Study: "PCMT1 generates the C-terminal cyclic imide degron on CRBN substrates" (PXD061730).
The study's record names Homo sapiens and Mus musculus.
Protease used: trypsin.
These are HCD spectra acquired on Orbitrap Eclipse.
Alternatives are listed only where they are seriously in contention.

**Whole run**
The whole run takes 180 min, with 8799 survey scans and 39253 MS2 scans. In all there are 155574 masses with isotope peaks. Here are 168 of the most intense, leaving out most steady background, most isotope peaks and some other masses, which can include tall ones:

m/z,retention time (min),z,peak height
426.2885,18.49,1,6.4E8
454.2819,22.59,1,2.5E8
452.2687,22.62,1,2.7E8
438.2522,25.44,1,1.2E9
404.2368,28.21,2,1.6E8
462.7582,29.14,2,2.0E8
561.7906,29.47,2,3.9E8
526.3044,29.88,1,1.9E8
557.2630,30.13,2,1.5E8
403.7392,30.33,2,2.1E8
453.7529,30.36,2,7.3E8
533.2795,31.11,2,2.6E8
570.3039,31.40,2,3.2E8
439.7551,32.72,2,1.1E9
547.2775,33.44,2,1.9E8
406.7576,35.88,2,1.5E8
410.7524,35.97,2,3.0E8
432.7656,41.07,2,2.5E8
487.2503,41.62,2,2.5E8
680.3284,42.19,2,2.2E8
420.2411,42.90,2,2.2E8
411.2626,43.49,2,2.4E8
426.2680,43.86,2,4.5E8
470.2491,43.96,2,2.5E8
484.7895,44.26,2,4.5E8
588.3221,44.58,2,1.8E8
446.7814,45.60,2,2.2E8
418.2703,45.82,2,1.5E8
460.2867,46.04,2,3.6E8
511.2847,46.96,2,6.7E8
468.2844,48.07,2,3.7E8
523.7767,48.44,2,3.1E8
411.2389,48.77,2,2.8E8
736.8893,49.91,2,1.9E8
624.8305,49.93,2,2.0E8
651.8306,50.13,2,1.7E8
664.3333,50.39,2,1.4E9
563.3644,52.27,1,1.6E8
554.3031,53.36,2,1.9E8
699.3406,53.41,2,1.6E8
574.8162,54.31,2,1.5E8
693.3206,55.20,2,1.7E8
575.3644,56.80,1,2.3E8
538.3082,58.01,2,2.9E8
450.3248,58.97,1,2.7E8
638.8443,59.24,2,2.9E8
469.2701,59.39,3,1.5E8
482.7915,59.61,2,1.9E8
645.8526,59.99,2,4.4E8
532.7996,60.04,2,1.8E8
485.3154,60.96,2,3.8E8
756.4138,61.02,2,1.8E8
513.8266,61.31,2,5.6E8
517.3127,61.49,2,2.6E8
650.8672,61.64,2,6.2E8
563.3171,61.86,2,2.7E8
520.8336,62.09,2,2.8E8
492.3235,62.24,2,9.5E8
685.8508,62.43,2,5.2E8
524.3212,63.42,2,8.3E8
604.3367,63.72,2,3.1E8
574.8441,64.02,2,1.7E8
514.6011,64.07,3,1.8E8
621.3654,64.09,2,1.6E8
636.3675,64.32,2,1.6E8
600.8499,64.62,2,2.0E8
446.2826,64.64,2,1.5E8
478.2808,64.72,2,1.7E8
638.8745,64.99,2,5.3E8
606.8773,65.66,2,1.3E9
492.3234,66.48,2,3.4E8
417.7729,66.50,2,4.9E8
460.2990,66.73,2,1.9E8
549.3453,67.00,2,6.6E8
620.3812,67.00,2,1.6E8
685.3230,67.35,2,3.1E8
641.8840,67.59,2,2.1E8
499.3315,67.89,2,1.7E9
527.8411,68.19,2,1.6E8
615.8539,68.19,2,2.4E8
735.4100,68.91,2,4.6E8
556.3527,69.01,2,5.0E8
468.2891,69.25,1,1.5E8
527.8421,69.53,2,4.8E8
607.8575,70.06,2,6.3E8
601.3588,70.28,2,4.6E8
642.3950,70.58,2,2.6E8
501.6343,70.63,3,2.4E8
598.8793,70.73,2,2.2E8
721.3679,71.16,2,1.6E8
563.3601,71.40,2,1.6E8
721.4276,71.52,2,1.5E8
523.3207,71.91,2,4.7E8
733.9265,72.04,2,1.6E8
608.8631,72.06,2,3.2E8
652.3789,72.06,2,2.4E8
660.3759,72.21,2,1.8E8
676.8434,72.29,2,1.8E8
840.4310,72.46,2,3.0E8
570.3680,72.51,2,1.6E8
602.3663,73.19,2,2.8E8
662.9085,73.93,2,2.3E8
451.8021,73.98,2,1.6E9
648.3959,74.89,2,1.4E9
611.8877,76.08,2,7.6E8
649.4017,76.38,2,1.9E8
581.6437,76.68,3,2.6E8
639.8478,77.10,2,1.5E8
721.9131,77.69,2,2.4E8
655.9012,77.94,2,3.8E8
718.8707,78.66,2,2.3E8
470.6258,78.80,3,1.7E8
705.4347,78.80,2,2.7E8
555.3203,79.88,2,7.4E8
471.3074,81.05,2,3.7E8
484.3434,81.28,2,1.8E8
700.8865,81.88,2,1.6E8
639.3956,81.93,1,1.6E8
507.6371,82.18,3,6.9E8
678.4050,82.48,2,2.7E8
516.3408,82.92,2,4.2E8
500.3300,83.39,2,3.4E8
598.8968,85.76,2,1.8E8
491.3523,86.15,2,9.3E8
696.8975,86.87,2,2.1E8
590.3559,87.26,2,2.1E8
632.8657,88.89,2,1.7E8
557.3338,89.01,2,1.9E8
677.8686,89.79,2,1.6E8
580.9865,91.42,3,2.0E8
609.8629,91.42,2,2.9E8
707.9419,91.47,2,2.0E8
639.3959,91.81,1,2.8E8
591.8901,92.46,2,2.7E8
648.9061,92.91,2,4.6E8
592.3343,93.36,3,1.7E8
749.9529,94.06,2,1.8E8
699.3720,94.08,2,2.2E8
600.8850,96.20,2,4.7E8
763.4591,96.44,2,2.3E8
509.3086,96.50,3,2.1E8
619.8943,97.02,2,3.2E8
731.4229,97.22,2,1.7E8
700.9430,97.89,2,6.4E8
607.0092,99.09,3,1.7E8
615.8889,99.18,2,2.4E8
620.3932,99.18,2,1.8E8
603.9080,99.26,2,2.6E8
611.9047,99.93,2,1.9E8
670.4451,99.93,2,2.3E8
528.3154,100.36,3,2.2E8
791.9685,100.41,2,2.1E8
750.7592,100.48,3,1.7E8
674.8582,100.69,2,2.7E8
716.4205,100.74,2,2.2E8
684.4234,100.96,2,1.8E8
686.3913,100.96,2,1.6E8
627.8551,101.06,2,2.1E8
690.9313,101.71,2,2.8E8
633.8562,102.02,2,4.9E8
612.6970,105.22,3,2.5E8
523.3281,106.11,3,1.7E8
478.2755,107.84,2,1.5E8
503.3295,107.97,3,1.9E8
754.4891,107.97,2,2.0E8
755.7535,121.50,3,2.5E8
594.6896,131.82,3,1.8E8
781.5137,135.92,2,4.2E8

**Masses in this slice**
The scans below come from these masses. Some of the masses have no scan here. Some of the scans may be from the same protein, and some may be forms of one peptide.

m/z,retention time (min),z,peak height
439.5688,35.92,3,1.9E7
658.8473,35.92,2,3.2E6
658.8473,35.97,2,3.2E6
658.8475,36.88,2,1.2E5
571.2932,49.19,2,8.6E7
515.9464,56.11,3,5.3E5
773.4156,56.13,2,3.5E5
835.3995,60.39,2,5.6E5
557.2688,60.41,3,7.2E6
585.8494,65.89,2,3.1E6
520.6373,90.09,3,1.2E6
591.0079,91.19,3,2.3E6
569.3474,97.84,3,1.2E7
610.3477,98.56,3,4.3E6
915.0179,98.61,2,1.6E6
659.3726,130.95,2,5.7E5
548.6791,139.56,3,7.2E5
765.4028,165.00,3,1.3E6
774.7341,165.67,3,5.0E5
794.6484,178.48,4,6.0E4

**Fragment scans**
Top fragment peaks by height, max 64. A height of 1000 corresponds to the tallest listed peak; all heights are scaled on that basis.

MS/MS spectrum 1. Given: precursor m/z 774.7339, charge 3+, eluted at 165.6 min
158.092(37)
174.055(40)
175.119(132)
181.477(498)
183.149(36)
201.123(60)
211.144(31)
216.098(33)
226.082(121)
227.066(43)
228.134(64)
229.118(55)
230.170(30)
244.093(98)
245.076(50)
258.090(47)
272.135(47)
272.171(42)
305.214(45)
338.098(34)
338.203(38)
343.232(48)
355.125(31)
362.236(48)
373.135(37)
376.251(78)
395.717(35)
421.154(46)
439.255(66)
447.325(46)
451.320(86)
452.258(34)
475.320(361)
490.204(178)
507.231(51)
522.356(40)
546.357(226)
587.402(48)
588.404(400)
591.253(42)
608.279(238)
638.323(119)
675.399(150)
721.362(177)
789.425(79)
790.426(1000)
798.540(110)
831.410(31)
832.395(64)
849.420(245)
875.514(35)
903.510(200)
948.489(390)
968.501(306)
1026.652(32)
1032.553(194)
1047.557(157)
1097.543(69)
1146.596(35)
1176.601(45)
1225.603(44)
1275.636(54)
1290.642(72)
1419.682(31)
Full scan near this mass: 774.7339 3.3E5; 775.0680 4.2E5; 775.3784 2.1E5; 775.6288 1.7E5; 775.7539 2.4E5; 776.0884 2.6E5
Leading candidate: [TMTpro]-GLAEDIENEVVQITW[Dioxidation]NR
Confidence: probable, 90%
Source protein: 116 kDa U5 small nuclear ribonucleoprotein component (Eftud2, O08810)
Assignments: 790.426 [b5] | 948.489 [y7] | 475.320 [b2] | 849.420 [y6] | 608.279 [y4] | 546.357 [b3] | 903.510 [b6] | 1032.553 [b7] | 490.204 [y3-NH3] | 721.362 [y5] | 1047.557 [y8] | 675.399 [b4] | 175.119 [y1] | 226.082 [int(EN-H2O)] | 244.093 [int(EN)] | 1290.642 [y10] | 228.134 [int(VQ)] | 832.395 [y6-NH3] | 201.123 [int(DI-CO)] | 229.118 [int(DI)] | 1275.636 [b9] | 507.231 [y3] | 245.076 [int(ED)] | 362.236 [b1] | 272.135 [y2-NH3] | 447.325 [a2] | 305.214 [intact tag] | 1176.601 [y9] | 227.066 [int(ED-H2O)] | 591.253 [y4-NH3] | 373.135 [int(ENE)] | 158.092 [y1-NH3] | 1146.596 [b8] | 875.514 [a6] | 216.098 [int(EN-CO)] | 355.125 [int(ENE-H2O)] | 831.410 [y6-H2O] | 1419.682 [y11]

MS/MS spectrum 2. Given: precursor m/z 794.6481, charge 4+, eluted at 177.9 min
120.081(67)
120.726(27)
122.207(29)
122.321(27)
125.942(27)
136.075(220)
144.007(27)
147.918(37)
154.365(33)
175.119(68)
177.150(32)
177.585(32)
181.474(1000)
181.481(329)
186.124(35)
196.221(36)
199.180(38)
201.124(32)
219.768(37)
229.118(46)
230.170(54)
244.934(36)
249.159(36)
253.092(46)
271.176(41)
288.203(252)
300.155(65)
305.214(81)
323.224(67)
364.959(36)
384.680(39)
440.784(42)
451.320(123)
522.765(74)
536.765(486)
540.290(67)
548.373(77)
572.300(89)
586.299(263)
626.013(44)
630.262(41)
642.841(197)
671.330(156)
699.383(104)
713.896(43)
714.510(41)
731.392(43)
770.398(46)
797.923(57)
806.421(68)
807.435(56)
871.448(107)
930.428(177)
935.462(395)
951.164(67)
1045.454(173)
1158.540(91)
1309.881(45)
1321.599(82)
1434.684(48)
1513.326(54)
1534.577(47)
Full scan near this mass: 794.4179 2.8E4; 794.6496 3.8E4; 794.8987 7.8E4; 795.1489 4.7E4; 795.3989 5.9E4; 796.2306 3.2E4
Leading candidate: [TMTpro]-VEESGEHVILGTGELYLDC[Carbamidomethyl]VMHDLR
Confidence: confident, 99%
Source protein: 116 kDa U5 small nuclear ribonucleoprotein component (Eftud2, O08810)
Assignments: 536.765 [b7(2+)] | 935.462 [b6] | 586.299 [b8(2+)] | 288.203 [y2] | 136.075 [immonium Y] | 642.841 [b9(2+)] | 930.428 [y7] | 1045.454 [y8] | 671.330 [y5] | 871.448 [b14(2+)] | 699.383 [b10(2+)] | 1158.540 [y9] | 1321.599 [y10] | 305.214 [intact tag] | 175.119 [y1] | 806.421 [b5] | 540.290 [y4] | 300.155 [int(GEL)] | 797.923 [b13-H2O(2+)] | 1434.684 [y11] | 229.118 [int(LD)] | 253.092 [int(HD)] | 770.398 [y6] | 731.392 [b4-H2O] | 271.176 [y2-NH3] | 201.124 [int(LD-CO)]

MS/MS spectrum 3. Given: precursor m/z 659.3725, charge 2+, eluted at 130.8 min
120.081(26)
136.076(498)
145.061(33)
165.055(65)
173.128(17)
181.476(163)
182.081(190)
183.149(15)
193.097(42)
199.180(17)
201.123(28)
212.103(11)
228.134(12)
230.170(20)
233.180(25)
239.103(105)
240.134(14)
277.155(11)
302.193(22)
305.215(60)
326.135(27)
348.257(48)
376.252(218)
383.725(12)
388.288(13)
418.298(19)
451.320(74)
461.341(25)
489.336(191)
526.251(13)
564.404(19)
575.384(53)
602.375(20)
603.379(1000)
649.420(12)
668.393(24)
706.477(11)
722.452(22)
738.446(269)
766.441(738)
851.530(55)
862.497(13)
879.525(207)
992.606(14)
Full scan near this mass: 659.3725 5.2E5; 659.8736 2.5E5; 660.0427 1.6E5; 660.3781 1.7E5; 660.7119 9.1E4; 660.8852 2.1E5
Leading candidate: [TMTpro]-AINYLISGY
Confidence: confident, 99%
Source protein: Pregnancy zone protein (Pzp, Q61838)
Assignments: 603.379 [b3] | 766.441 [b4] | 136.076 [immonium Y] | 738.446 [a4] | 376.252 [b1] | 879.525 [b5] | 489.336 [b2] | 182.081 [y1] | 239.103 [y2] | 305.215 [intact tag] | 851.530 [a5] | 575.384 [a3] | 348.257 [a1] | 145.061 [int(SG)] | 201.123 [int(IS)] | 326.135 [y3] | 461.341 [a2] | 173.128 [int(IS-CO)] | 992.606 [b6] | 862.497 [b5-NH3] | 228.134 [int(IN)] | 277.155 [int(YL)]

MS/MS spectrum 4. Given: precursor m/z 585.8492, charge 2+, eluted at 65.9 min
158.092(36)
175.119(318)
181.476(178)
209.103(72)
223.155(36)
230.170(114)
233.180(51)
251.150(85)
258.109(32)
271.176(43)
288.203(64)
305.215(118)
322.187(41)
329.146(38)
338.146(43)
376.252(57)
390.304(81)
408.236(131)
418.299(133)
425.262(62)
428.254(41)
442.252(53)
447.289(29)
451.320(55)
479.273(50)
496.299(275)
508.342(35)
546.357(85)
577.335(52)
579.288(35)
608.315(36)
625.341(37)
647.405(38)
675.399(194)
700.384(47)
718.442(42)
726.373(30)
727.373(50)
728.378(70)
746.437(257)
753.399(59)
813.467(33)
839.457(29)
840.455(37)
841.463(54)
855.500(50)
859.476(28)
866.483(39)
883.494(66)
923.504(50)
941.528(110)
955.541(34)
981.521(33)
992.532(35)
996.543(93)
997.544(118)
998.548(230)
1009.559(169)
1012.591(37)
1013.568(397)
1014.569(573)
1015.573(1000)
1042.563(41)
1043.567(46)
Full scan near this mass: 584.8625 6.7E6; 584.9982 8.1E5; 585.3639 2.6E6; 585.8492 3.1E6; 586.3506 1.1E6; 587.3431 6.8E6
Leading candidate: [TMTpro]-LQEAHLR
Confidence: confident, 99%
Source protein: Sodium-dependent proline transporter (Slc6a7, Q6PGE7)
Assignments: 175.119 [y1] | 496.299 [y4] | 746.437 [b4] | 675.399 [b3] | 418.299 [b1] | 408.236 [y3-NH3] | 305.215 [intact tag] | 546.357 [b2] | 390.304 [a1] | 883.494 [b5] | 288.203 [y2] | 425.262 [y3] | 753.399 [y6] | 442.252 [b5(2+)] | 577.335 [parent-NH3(2+)] | 479.273 [y4-NH3] | 855.500 [a5] | 338.146 [int(EAH)] | 271.176 [y2-NH3] | 718.442 [a4] | 322.187 [int(AHL)] | 647.405 [a3] | 329.146 [int(QEA)] | 625.341 [y5] | 158.092 [y1-NH3] | 608.315 [y5-NH3]

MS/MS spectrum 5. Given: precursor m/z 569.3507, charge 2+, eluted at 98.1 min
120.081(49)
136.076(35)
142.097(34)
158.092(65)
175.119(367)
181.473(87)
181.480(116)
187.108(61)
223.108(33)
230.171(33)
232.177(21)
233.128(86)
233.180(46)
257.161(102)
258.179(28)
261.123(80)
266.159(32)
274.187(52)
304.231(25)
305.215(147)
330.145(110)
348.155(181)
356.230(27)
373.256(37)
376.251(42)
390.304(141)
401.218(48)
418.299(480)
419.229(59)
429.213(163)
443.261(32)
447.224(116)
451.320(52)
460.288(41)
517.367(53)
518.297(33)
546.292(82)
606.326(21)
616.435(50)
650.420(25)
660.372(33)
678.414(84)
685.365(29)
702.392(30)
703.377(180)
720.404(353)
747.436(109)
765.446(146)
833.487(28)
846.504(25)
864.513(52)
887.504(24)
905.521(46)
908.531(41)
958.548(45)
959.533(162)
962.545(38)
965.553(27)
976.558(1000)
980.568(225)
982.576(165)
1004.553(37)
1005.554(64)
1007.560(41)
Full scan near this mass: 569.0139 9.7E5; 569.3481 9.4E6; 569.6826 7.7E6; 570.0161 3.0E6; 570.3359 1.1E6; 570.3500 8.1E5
Leading candidate: [TMTpro]-LPYSVVR
Confidence: probable, 95%
Source protein: Pregnancy zone protein (Pzp, Q61838) (or a close relative)
Assignments: 418.299 [b1] | 175.119 [y1] | 720.404 [y6] | 348.155 [int(PYS)] | 703.377 [y6-NH3] | 305.215 [intact tag] | 765.446 [b4] | 390.304 [a1] | 447.224 [int(PYSV)] | 330.145 [int(PYS-H2O)] | 747.436 [b4-H2O] | 257.161 [y2-NH3] | 678.414 [b3] | 546.292 [int(PYSVV)] | 158.092 [y1-NH3] | 864.513 [b5] | 274.187 [y2] | 460.288 [y4] | 373.256 [y3] | 136.076 [immonium Y] | 443.261 [y4-NH3] | 702.392 [y6-H2O] | 356.230 [y3-NH3] | 650.420 [a3] | 846.504 [b5-H2O] | 606.326 [y5-NH3]

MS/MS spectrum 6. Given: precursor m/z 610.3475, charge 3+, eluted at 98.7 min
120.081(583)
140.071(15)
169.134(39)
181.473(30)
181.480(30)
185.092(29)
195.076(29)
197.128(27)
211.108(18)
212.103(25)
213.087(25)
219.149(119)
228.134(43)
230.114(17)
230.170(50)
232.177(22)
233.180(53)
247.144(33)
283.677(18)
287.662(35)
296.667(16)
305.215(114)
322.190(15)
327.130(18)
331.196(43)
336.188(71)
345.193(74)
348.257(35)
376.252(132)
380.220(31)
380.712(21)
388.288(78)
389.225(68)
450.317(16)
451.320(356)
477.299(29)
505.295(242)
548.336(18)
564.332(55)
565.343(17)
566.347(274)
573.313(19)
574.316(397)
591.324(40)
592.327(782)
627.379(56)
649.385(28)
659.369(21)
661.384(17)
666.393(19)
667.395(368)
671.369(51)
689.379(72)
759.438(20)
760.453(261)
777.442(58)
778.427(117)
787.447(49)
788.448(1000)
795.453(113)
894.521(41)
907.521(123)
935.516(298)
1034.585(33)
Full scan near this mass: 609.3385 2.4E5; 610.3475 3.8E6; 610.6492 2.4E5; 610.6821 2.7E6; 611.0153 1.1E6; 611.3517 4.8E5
Leading candidate: [TMTpro]-AESPVFVQTDK[TMTpro]
Confidence: confident, 99%
Source protein: Pregnancy zone protein (Pzp, Q61838)
Assignments: 788.448 [b5] | 592.327 [b3] | 120.081 [immonium F] | 574.316 [b3-H2O] | 667.395 [y3] | 451.320 [y1] | 935.516 [b6] | 566.347 [y2] | 760.453 [a5] | 505.295 [b2] | 376.252 [b1] | 907.521 [a6] | 219.149 [int(VF-CO)] | 778.427 [y4-NH3] | 305.215 [intact tag] | 795.453 [y4] | 689.379 [b4] | 389.225 [y4-H2O(2+)] | 777.442 [y4-H2O] | 564.332 [a3] | 671.369 [b4-H2O] | 228.134 [int(VQ)] | 894.521 [y5] | 169.134 [int(PV-CO)] | 348.257 [a1] | 247.144 [int(VF)] | 1034.585 [b7] | 477.299 [a2] | 185.092 [int(SP)] | 649.385 [y3-H2O] | 197.128 [int(PV)] | 212.103 [int(QT-H2O)] | 548.336 [y2-H2O] | 283.677 [y2(2+)] | 661.384 [a4] | 230.114 [int(QT)]

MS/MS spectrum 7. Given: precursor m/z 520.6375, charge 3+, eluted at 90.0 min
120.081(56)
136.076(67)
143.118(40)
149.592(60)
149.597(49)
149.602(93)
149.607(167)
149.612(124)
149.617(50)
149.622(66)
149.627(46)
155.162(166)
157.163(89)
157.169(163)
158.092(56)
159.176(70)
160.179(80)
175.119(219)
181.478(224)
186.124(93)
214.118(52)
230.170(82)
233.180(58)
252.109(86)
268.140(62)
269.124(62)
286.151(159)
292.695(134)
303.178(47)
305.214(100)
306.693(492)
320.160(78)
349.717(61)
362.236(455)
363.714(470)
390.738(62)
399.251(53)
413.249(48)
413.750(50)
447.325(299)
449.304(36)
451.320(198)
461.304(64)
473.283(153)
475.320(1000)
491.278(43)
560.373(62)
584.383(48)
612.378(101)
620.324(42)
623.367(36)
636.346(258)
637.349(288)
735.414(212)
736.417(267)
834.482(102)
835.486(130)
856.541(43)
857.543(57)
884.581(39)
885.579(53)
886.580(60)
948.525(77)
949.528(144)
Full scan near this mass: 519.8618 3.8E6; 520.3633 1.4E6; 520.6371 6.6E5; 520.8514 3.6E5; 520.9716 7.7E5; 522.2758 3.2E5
Leading candidate: [TMTpro]-GLHNVVYGIQR
Confidence: confident, 99%
Source protein: CCR4-NOT transcription complex subunit 1 (Cnot1, Q6ZQ08)
Assignments: 475.320 [b2] | 306.693 [b3(2+)] | 363.714 [b4(2+)] | 362.236 [b1] | 447.325 [a2] | 636.346 [y5] | 175.119 [y1] | 735.414 [y6] | 286.151 [y2-NH3] | 473.283 [y4] | 834.482 [y7] | 612.378 [b3] | 305.214 [intact tag] | 186.124 [int(NV-CO)] | 252.109 [int(HN)] | 320.160 [int(VYG)] | 948.525 [y8] | 136.076 [immonium Y] | 158.092 [y1-NH3] | 214.118 [int(NV)] | 413.750 [b5(2+)+i] | 584.383 [a3] | 413.249 [b5(2+)] | 303.178 [y2]

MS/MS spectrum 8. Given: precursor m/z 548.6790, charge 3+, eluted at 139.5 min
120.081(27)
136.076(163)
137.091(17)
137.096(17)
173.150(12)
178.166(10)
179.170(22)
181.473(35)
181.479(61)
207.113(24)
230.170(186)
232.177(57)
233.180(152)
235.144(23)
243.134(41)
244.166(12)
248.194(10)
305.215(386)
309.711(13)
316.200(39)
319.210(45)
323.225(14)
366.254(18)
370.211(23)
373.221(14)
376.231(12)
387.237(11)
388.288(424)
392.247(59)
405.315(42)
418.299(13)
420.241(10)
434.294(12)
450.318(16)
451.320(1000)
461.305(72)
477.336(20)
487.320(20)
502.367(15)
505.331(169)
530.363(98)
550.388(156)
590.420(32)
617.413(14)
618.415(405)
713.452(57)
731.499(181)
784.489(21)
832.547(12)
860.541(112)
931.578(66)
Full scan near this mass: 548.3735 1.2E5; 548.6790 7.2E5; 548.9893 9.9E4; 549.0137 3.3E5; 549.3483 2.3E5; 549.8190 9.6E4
Leading candidate: [TMTpro]-SLLLEAYVK[TMTpro]
Confidence: confident, 99%
Source protein: CCR4-NOT transcription complex subunit 1 (Cnot1, Q6ZQ08)
Assignments: 451.320 [y1] | 618.415 [b3] | 305.215 [intact tag] | 731.499 [b4] | 505.331 [b2] | 136.076 [immonium Y] | 550.388 [y2] | 860.541 [b5] | 931.578 [b6] | 392.247 [b1] | 713.452 [y3] | 243.134 [int(LE)] | 590.420 [a3] | 784.489 [y4] | 487.320 [b2-H2O] | 477.336 [a2] | 434.294 [y1-NH3] | 832.547 [a5]

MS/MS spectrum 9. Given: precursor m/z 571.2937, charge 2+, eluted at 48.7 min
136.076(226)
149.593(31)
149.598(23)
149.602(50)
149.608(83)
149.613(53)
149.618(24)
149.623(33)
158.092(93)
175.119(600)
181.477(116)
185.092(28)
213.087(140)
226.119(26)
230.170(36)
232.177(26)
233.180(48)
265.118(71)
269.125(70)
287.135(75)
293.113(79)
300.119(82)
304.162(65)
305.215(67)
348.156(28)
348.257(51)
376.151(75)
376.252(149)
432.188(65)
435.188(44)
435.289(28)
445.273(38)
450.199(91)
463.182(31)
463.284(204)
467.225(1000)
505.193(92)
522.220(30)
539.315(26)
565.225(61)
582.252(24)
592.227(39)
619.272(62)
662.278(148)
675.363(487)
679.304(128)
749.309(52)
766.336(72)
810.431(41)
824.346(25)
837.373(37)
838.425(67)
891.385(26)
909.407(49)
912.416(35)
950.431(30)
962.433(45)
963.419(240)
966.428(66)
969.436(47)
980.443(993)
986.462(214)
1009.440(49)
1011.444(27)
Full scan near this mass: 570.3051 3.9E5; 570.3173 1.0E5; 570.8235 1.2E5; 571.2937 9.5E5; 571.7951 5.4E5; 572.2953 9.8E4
Leading candidate: [TMTpro]-ASPDYER
Confidence: confident, 99%
Source protein: Aldehyde dehydrogenase family 3 member A2 (Aldh3a2, P47740)
Assignments: 467.225 [y3] | 175.119 [y1] | 675.363 [b4] | 136.076 [immonium Y] | 463.284 [b2] | 376.252 [b1] | 662.278 [y5-NH3] | 213.087 [int(PD)] | 679.304 [y5] | 158.092 [y1-NH3] | 505.193 [int(PDYE)] | 450.199 [y3-NH3] | 300.119 [int(SPD)] | 293.113 [int(YE)] | 376.151 [int(PDY)] | 287.135 [y2-NH3] | 766.336 [y6] | 265.118 [int(YE-CO)] | 305.215 [intact tag] | 838.425 [b5] | 304.162 [y2] | 565.225 [y4-NH3] | 749.309 [y6-NH3] | 348.257 [a1] | 810.431 [a5] | 445.273 [b2-H2O] | 463.182 [int(SPDY)] | 185.092 [int(SP)] | 435.289 [a2] | 582.252 [y4]

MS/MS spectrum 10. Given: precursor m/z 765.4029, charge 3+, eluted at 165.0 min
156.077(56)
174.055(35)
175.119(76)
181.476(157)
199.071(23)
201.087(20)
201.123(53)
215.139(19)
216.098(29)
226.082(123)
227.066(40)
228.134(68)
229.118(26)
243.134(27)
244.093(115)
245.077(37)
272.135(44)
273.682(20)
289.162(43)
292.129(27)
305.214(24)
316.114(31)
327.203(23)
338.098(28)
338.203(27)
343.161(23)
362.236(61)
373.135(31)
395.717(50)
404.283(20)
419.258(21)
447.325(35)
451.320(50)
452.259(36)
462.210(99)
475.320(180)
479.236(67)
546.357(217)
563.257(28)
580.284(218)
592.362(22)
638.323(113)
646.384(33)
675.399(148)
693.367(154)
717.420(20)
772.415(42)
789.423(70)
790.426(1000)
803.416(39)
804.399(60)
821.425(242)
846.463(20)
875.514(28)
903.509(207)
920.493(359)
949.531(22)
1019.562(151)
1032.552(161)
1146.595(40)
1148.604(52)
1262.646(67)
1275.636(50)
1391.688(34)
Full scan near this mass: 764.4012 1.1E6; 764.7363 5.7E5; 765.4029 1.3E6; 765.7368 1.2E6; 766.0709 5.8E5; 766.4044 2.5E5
Compared with scan 1, this peptide measures about 27.99 Da lighter. The peaks in common include scan 1's b3, b4, b5, b6, b7, b8, b9 and y1. Moved by the same mass: scan 1's y3 to 479.236, y4 to 580.284, y5 to 693.367, y6 to 821.425, y7 to 920.493.
Leading candidate: [TMTpro]-GLAEDIENEVVQITW[Trp->Kynurenin]NR
Confidence: probable, 90%
Source protein: 116 kDa U5 small nuclear ribonucleoprotein component (Eftud2, O08810)
Assignments: 790.426 [b5] | 920.493 [y7] | 821.425 [y6] | 580.284 [y4] | 546.357 [b3] | 903.509 [b6] | 475.320 [b2] | 1032.552 [b7] | 693.367 [y5] | 1019.562 [y8] | 675.399 [b4] | 226.082 [int(EN-H2O)] | 244.093 [int(EN)] | 462.210 [y3-NH3] | 175.119 [y1] | 228.134 [int(VQ)] | 479.236 [y3] | 1262.646 [y10] | 362.236 [b1] | 804.399 [y6-NH3] | 201.123 [int(DI-CO)] | 1148.604 [y9] | 1275.636 [b9] | 272.135 [y2-NH3] | 289.162 [y2] | 772.415 [b5-H2O] | 227.066 [int(ED-H2O)] | 1146.595 [b8] | 803.416 [y6-H2O] | 245.077 [int(ED)] | 447.325 [a2] | 1391.688 [y11] | 373.135 [int(ENE)] | 316.114 [int(AED)] | 216.098 [int(EN-CO)] | 563.257 [y4-NH3] | 875.514 [a6] | 292.129 [int(TW[Trp->Kynurenin])] | 243.134 [int(IE)] | 229.118 [int(DI)] | 305.214 [intact tag] | 327.203 [int(VVQ)] | 343.161 [int(NEV)] | 201.087 [int(AE)] | 215.139 [int(IT)]

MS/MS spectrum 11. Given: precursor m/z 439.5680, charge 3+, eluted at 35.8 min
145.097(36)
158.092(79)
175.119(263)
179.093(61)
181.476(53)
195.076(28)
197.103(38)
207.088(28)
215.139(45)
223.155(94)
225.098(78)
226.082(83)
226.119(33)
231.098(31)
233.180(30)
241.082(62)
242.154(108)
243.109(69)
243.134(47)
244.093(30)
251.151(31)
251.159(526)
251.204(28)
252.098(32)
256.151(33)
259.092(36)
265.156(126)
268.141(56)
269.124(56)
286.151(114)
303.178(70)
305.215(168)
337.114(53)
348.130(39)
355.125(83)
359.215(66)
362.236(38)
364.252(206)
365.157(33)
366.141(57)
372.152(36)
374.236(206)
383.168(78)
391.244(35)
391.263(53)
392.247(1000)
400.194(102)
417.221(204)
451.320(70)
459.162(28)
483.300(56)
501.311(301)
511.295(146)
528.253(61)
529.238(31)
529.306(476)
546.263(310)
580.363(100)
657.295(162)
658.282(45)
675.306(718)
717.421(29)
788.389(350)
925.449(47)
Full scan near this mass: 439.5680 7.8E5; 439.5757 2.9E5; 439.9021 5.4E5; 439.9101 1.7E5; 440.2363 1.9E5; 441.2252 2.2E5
Leading candidate: [TMTpro]-SHIEENQR
Confidence: confident, 99%
Source protein: Regulator of microtubule dynamics protein 3 (Rmdn3, Q3UJU9)
Assignments: 392.247 [b1] | 675.306 [y5] | 529.306 [b2] | 788.389 [y6] | 546.263 [y4] | 501.311 [a2] | 175.119 [y1] | 364.252 [a1] | 417.221 [y3] | 305.215 [intact tag] | 657.295 [y5-H2O] | 511.295 [b2-H2O] | 265.156 [b2(2+)] | 286.151 [y2-NH3] | 400.194 [y3-NH3] | 223.155 [int(HI-CO)] | 226.082 [int(EN-H2O)] | 158.092 [y1-NH3] | 303.178 [y2] | 243.109 [int(NQ)] | 241.082 [int(EE-H2O)] | 528.253 [y4-H2O] | 243.134 [int(IE)] | 925.449 [y7] | 215.139 [int(IE-CO)] | 658.282 [y5-NH3] | 259.092 [int(EE)] | 372.152 [int(ENQ)] | 256.151 [b2-H2O(2+)] | 231.098 [int(EE-CO)] | 251.151 [int(HI)] | 529.238 [y4-NH3] | 244.093 [int(EN)]

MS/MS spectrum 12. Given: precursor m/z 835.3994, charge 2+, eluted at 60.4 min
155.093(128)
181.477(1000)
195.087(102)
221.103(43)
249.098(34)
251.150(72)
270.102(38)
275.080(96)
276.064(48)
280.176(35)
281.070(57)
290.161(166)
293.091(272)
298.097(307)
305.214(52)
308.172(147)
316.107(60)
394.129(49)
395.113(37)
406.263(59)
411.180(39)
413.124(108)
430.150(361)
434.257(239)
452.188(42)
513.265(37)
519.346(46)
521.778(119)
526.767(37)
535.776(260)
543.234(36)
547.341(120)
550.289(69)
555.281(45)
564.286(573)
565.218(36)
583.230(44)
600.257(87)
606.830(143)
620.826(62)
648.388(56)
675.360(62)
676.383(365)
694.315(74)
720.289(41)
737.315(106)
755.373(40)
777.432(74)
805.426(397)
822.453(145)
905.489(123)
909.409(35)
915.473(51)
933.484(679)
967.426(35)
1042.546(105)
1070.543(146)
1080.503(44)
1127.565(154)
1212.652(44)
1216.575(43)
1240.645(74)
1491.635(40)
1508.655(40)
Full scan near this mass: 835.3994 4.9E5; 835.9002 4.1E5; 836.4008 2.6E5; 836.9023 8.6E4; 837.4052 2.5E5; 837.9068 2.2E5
Leading candidate: [TMTpro]-ELEEQHGIHC[Carbamidomethyl]N
Confidence: confident, 99%
Source protein: Transaldolase (Taldo1, Q93092)
Assignments: 933.484 [b5] | 564.286 [b7(2+)] | 805.426 [b4] | 676.383 [b3] | 430.150 [y3] | 298.097 [int(HC[Carbamidomethyl])] | 293.091 [y2] | 535.776 [b6(2+)] | 434.257 [b1] | 1127.565 [b7] | 308.172 [int(HGI)] | 1070.543 [b6] | 905.489 [a5] | 547.341 [b2] | 413.124 [y3-NH3] | 737.315 [y6] | 1042.546 [a6] | 195.087 [int(HG)] | 275.080 [y2-H2O] | 600.257 [y5] | 1240.645 [b8] | 777.432 [a4] | 251.150 [int(IH)] | 620.826 [b8(2+)] | 406.263 [a1] | 648.388 [a3] | 305.214 [intact tag] | 915.473 [b5-H2O] | 276.064 [y2-NH3] | 519.346 [a2] | 555.281 [b7-H2O(2+)] | 1212.652 [a8] | 583.230 [y5-NH3] | 452.188 [int(EQHG)] | 720.289 [y6-NH3] | 411.180 [int(IHC[Carbamidomethyl])] | 270.102 [int(HC[Carbamidomethyl]-CO)] | 526.767 [b6-H2O(2+)] | 543.234 [y4]

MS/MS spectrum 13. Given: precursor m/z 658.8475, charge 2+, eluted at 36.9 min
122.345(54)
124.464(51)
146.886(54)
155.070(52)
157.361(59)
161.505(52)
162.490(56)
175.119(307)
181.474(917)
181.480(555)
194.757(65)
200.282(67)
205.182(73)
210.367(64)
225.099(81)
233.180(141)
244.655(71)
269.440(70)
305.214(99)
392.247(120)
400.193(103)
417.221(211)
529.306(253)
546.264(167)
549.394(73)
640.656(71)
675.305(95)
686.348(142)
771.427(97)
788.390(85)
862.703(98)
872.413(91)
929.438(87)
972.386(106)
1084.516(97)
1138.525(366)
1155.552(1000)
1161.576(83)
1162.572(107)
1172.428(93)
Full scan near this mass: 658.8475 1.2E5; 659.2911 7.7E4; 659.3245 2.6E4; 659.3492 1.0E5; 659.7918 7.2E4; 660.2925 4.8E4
The same neutral mass as scan 11, in a different charge state. Recurring here: scan 11's b1, b2, y1, y3, y4, y5 and y6.
Leading candidate: [TMTpro]-SHIEENQR
Confidence: confident, 99%
Source protein: Regulator of microtubule dynamics protein 3 (Rmdn3, Q3UJU9)
Assignments: 175.119 [y1] | 529.306 [b2] | 417.221 [y3] | 546.264 [y4] | 392.247 [b1] | 400.193 [y3-NH3] | 305.214 [intact tag] | 771.427 [b4] | 675.305 [y5] | 788.390 [y6]

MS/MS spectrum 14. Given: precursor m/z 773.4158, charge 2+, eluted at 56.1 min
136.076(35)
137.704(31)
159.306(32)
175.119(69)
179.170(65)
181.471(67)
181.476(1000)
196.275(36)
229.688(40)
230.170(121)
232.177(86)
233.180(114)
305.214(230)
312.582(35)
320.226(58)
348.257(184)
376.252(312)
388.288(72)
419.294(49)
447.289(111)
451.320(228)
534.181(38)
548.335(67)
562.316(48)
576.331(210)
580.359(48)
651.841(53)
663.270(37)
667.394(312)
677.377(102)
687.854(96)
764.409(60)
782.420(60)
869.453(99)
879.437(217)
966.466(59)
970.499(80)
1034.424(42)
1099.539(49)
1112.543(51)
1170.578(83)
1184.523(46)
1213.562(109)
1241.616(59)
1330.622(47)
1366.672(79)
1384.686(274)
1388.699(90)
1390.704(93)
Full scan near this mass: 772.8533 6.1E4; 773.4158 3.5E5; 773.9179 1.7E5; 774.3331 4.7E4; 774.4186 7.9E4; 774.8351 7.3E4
Leading candidate: [TMTpro]-AAQ[Deamidated]TSDSEK[TMTpro]
Confidence: confident, 99%
Source protein: Transaldolase (Taldo1, Q93092)
Assignments: 667.394 [y3] | 376.252 [b1] | 305.214 [intact tag] | 451.320 [y1] | 879.437 [b6] | 576.331 [b3] | 348.257 [a1] | 447.289 [b2] | 677.377 [b4] | 869.453 [y5] | 1170.578 [y8] | 970.499 [y6] | 548.335 [a3] | 782.420 [y4] | 764.409 [b5] | 966.466 [b7] | 419.294 [a2] | 1099.539 [y7] | 580.359 [y2]

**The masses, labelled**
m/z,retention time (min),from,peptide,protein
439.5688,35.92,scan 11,[TMTpro]-SHIEENQR,Rmdn3
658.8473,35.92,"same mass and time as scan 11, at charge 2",[TMTpro]-SHIEENQR,Rmdn3
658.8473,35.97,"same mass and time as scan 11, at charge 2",[TMTpro]-SHIEENQR,Rmdn3
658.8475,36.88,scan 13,[TMTpro]-SHIEENQR,Rmdn3
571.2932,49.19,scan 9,[TMTpro]-ASPDYER,Aldh3a2
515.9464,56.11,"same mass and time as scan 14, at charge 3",[TMTpro]-AAQ[Deamidated]TSDSEK[TMTpro],Taldo1
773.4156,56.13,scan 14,[TMTpro]-AAQ[Deamidated]TSDSEK[TMTpro],Taldo1
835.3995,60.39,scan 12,[TMTpro]-ELEEQHGIHC[Carbamidomethyl]N,Taldo1
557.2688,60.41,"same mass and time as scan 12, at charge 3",[TMTpro]-ELEEQHGIHC[Carbamidomethyl]N,Taldo1
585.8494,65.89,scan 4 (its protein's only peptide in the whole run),[TMTpro]-LQEAHLR,Slc6a7 (rests on one peptide)
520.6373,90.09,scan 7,[TMTpro]-GLHNVVYGIQR,Cnot1
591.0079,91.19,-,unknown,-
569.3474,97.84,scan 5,[TMTpro]-LPYSVVR,Pzp (or a close relative)
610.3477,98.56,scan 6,[TMTpro]-AESPVFVQTDK[TMTpro],Pzp
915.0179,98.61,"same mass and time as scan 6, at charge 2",[TMTpro]-AESPVFVQTDK[TMTpro],Pzp
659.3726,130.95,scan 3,[TMTpro]-AINYLISGY,Pzp
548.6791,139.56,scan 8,[TMTpro]-SLLLEAYVK[TMTpro],Cnot1
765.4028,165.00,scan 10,[TMTpro]-GLAEDIENEVVQITW[Trp->Kynurenin]NR,Eftud2
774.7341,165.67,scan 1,[TMTpro]-GLAEDIENEVVQITW[Dioxidation]NR,Eftud2
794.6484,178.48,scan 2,[TMTpro]-VEESGEHVILGTGELYLDC[Carbamidomethyl]VMHDLR,Eftud2

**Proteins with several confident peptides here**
- Scans 1, 2 and 10: 2 peptides of 116 kDa U5 small nuclear ribonucleoprotein component (Eftud2, O08810). These scans cover residues 620-644 and 694-710 of its 971 residues.
- Scans 3, 5 and 6: 3 peptides of Pregnancy zone protein (Pzp, Q61838). These scans cover residues 123-133, 810-816 and 1016-1024 of its 1495 residues. 1 of the peptides could also come from a close relative.
- Scans 7 and 8: 2 peptides of CCR4-NOT transcription complex subunit 1 (Cnot1, Q6ZQ08). These scans cover residues 373-383 and 1218-1226 of its 2375 residues.
- Scans 12 and 14: 2 peptides of Transaldolase (Taldo1, Q93092). These scans cover residues 155-165 and 278-286 of its 337 residues.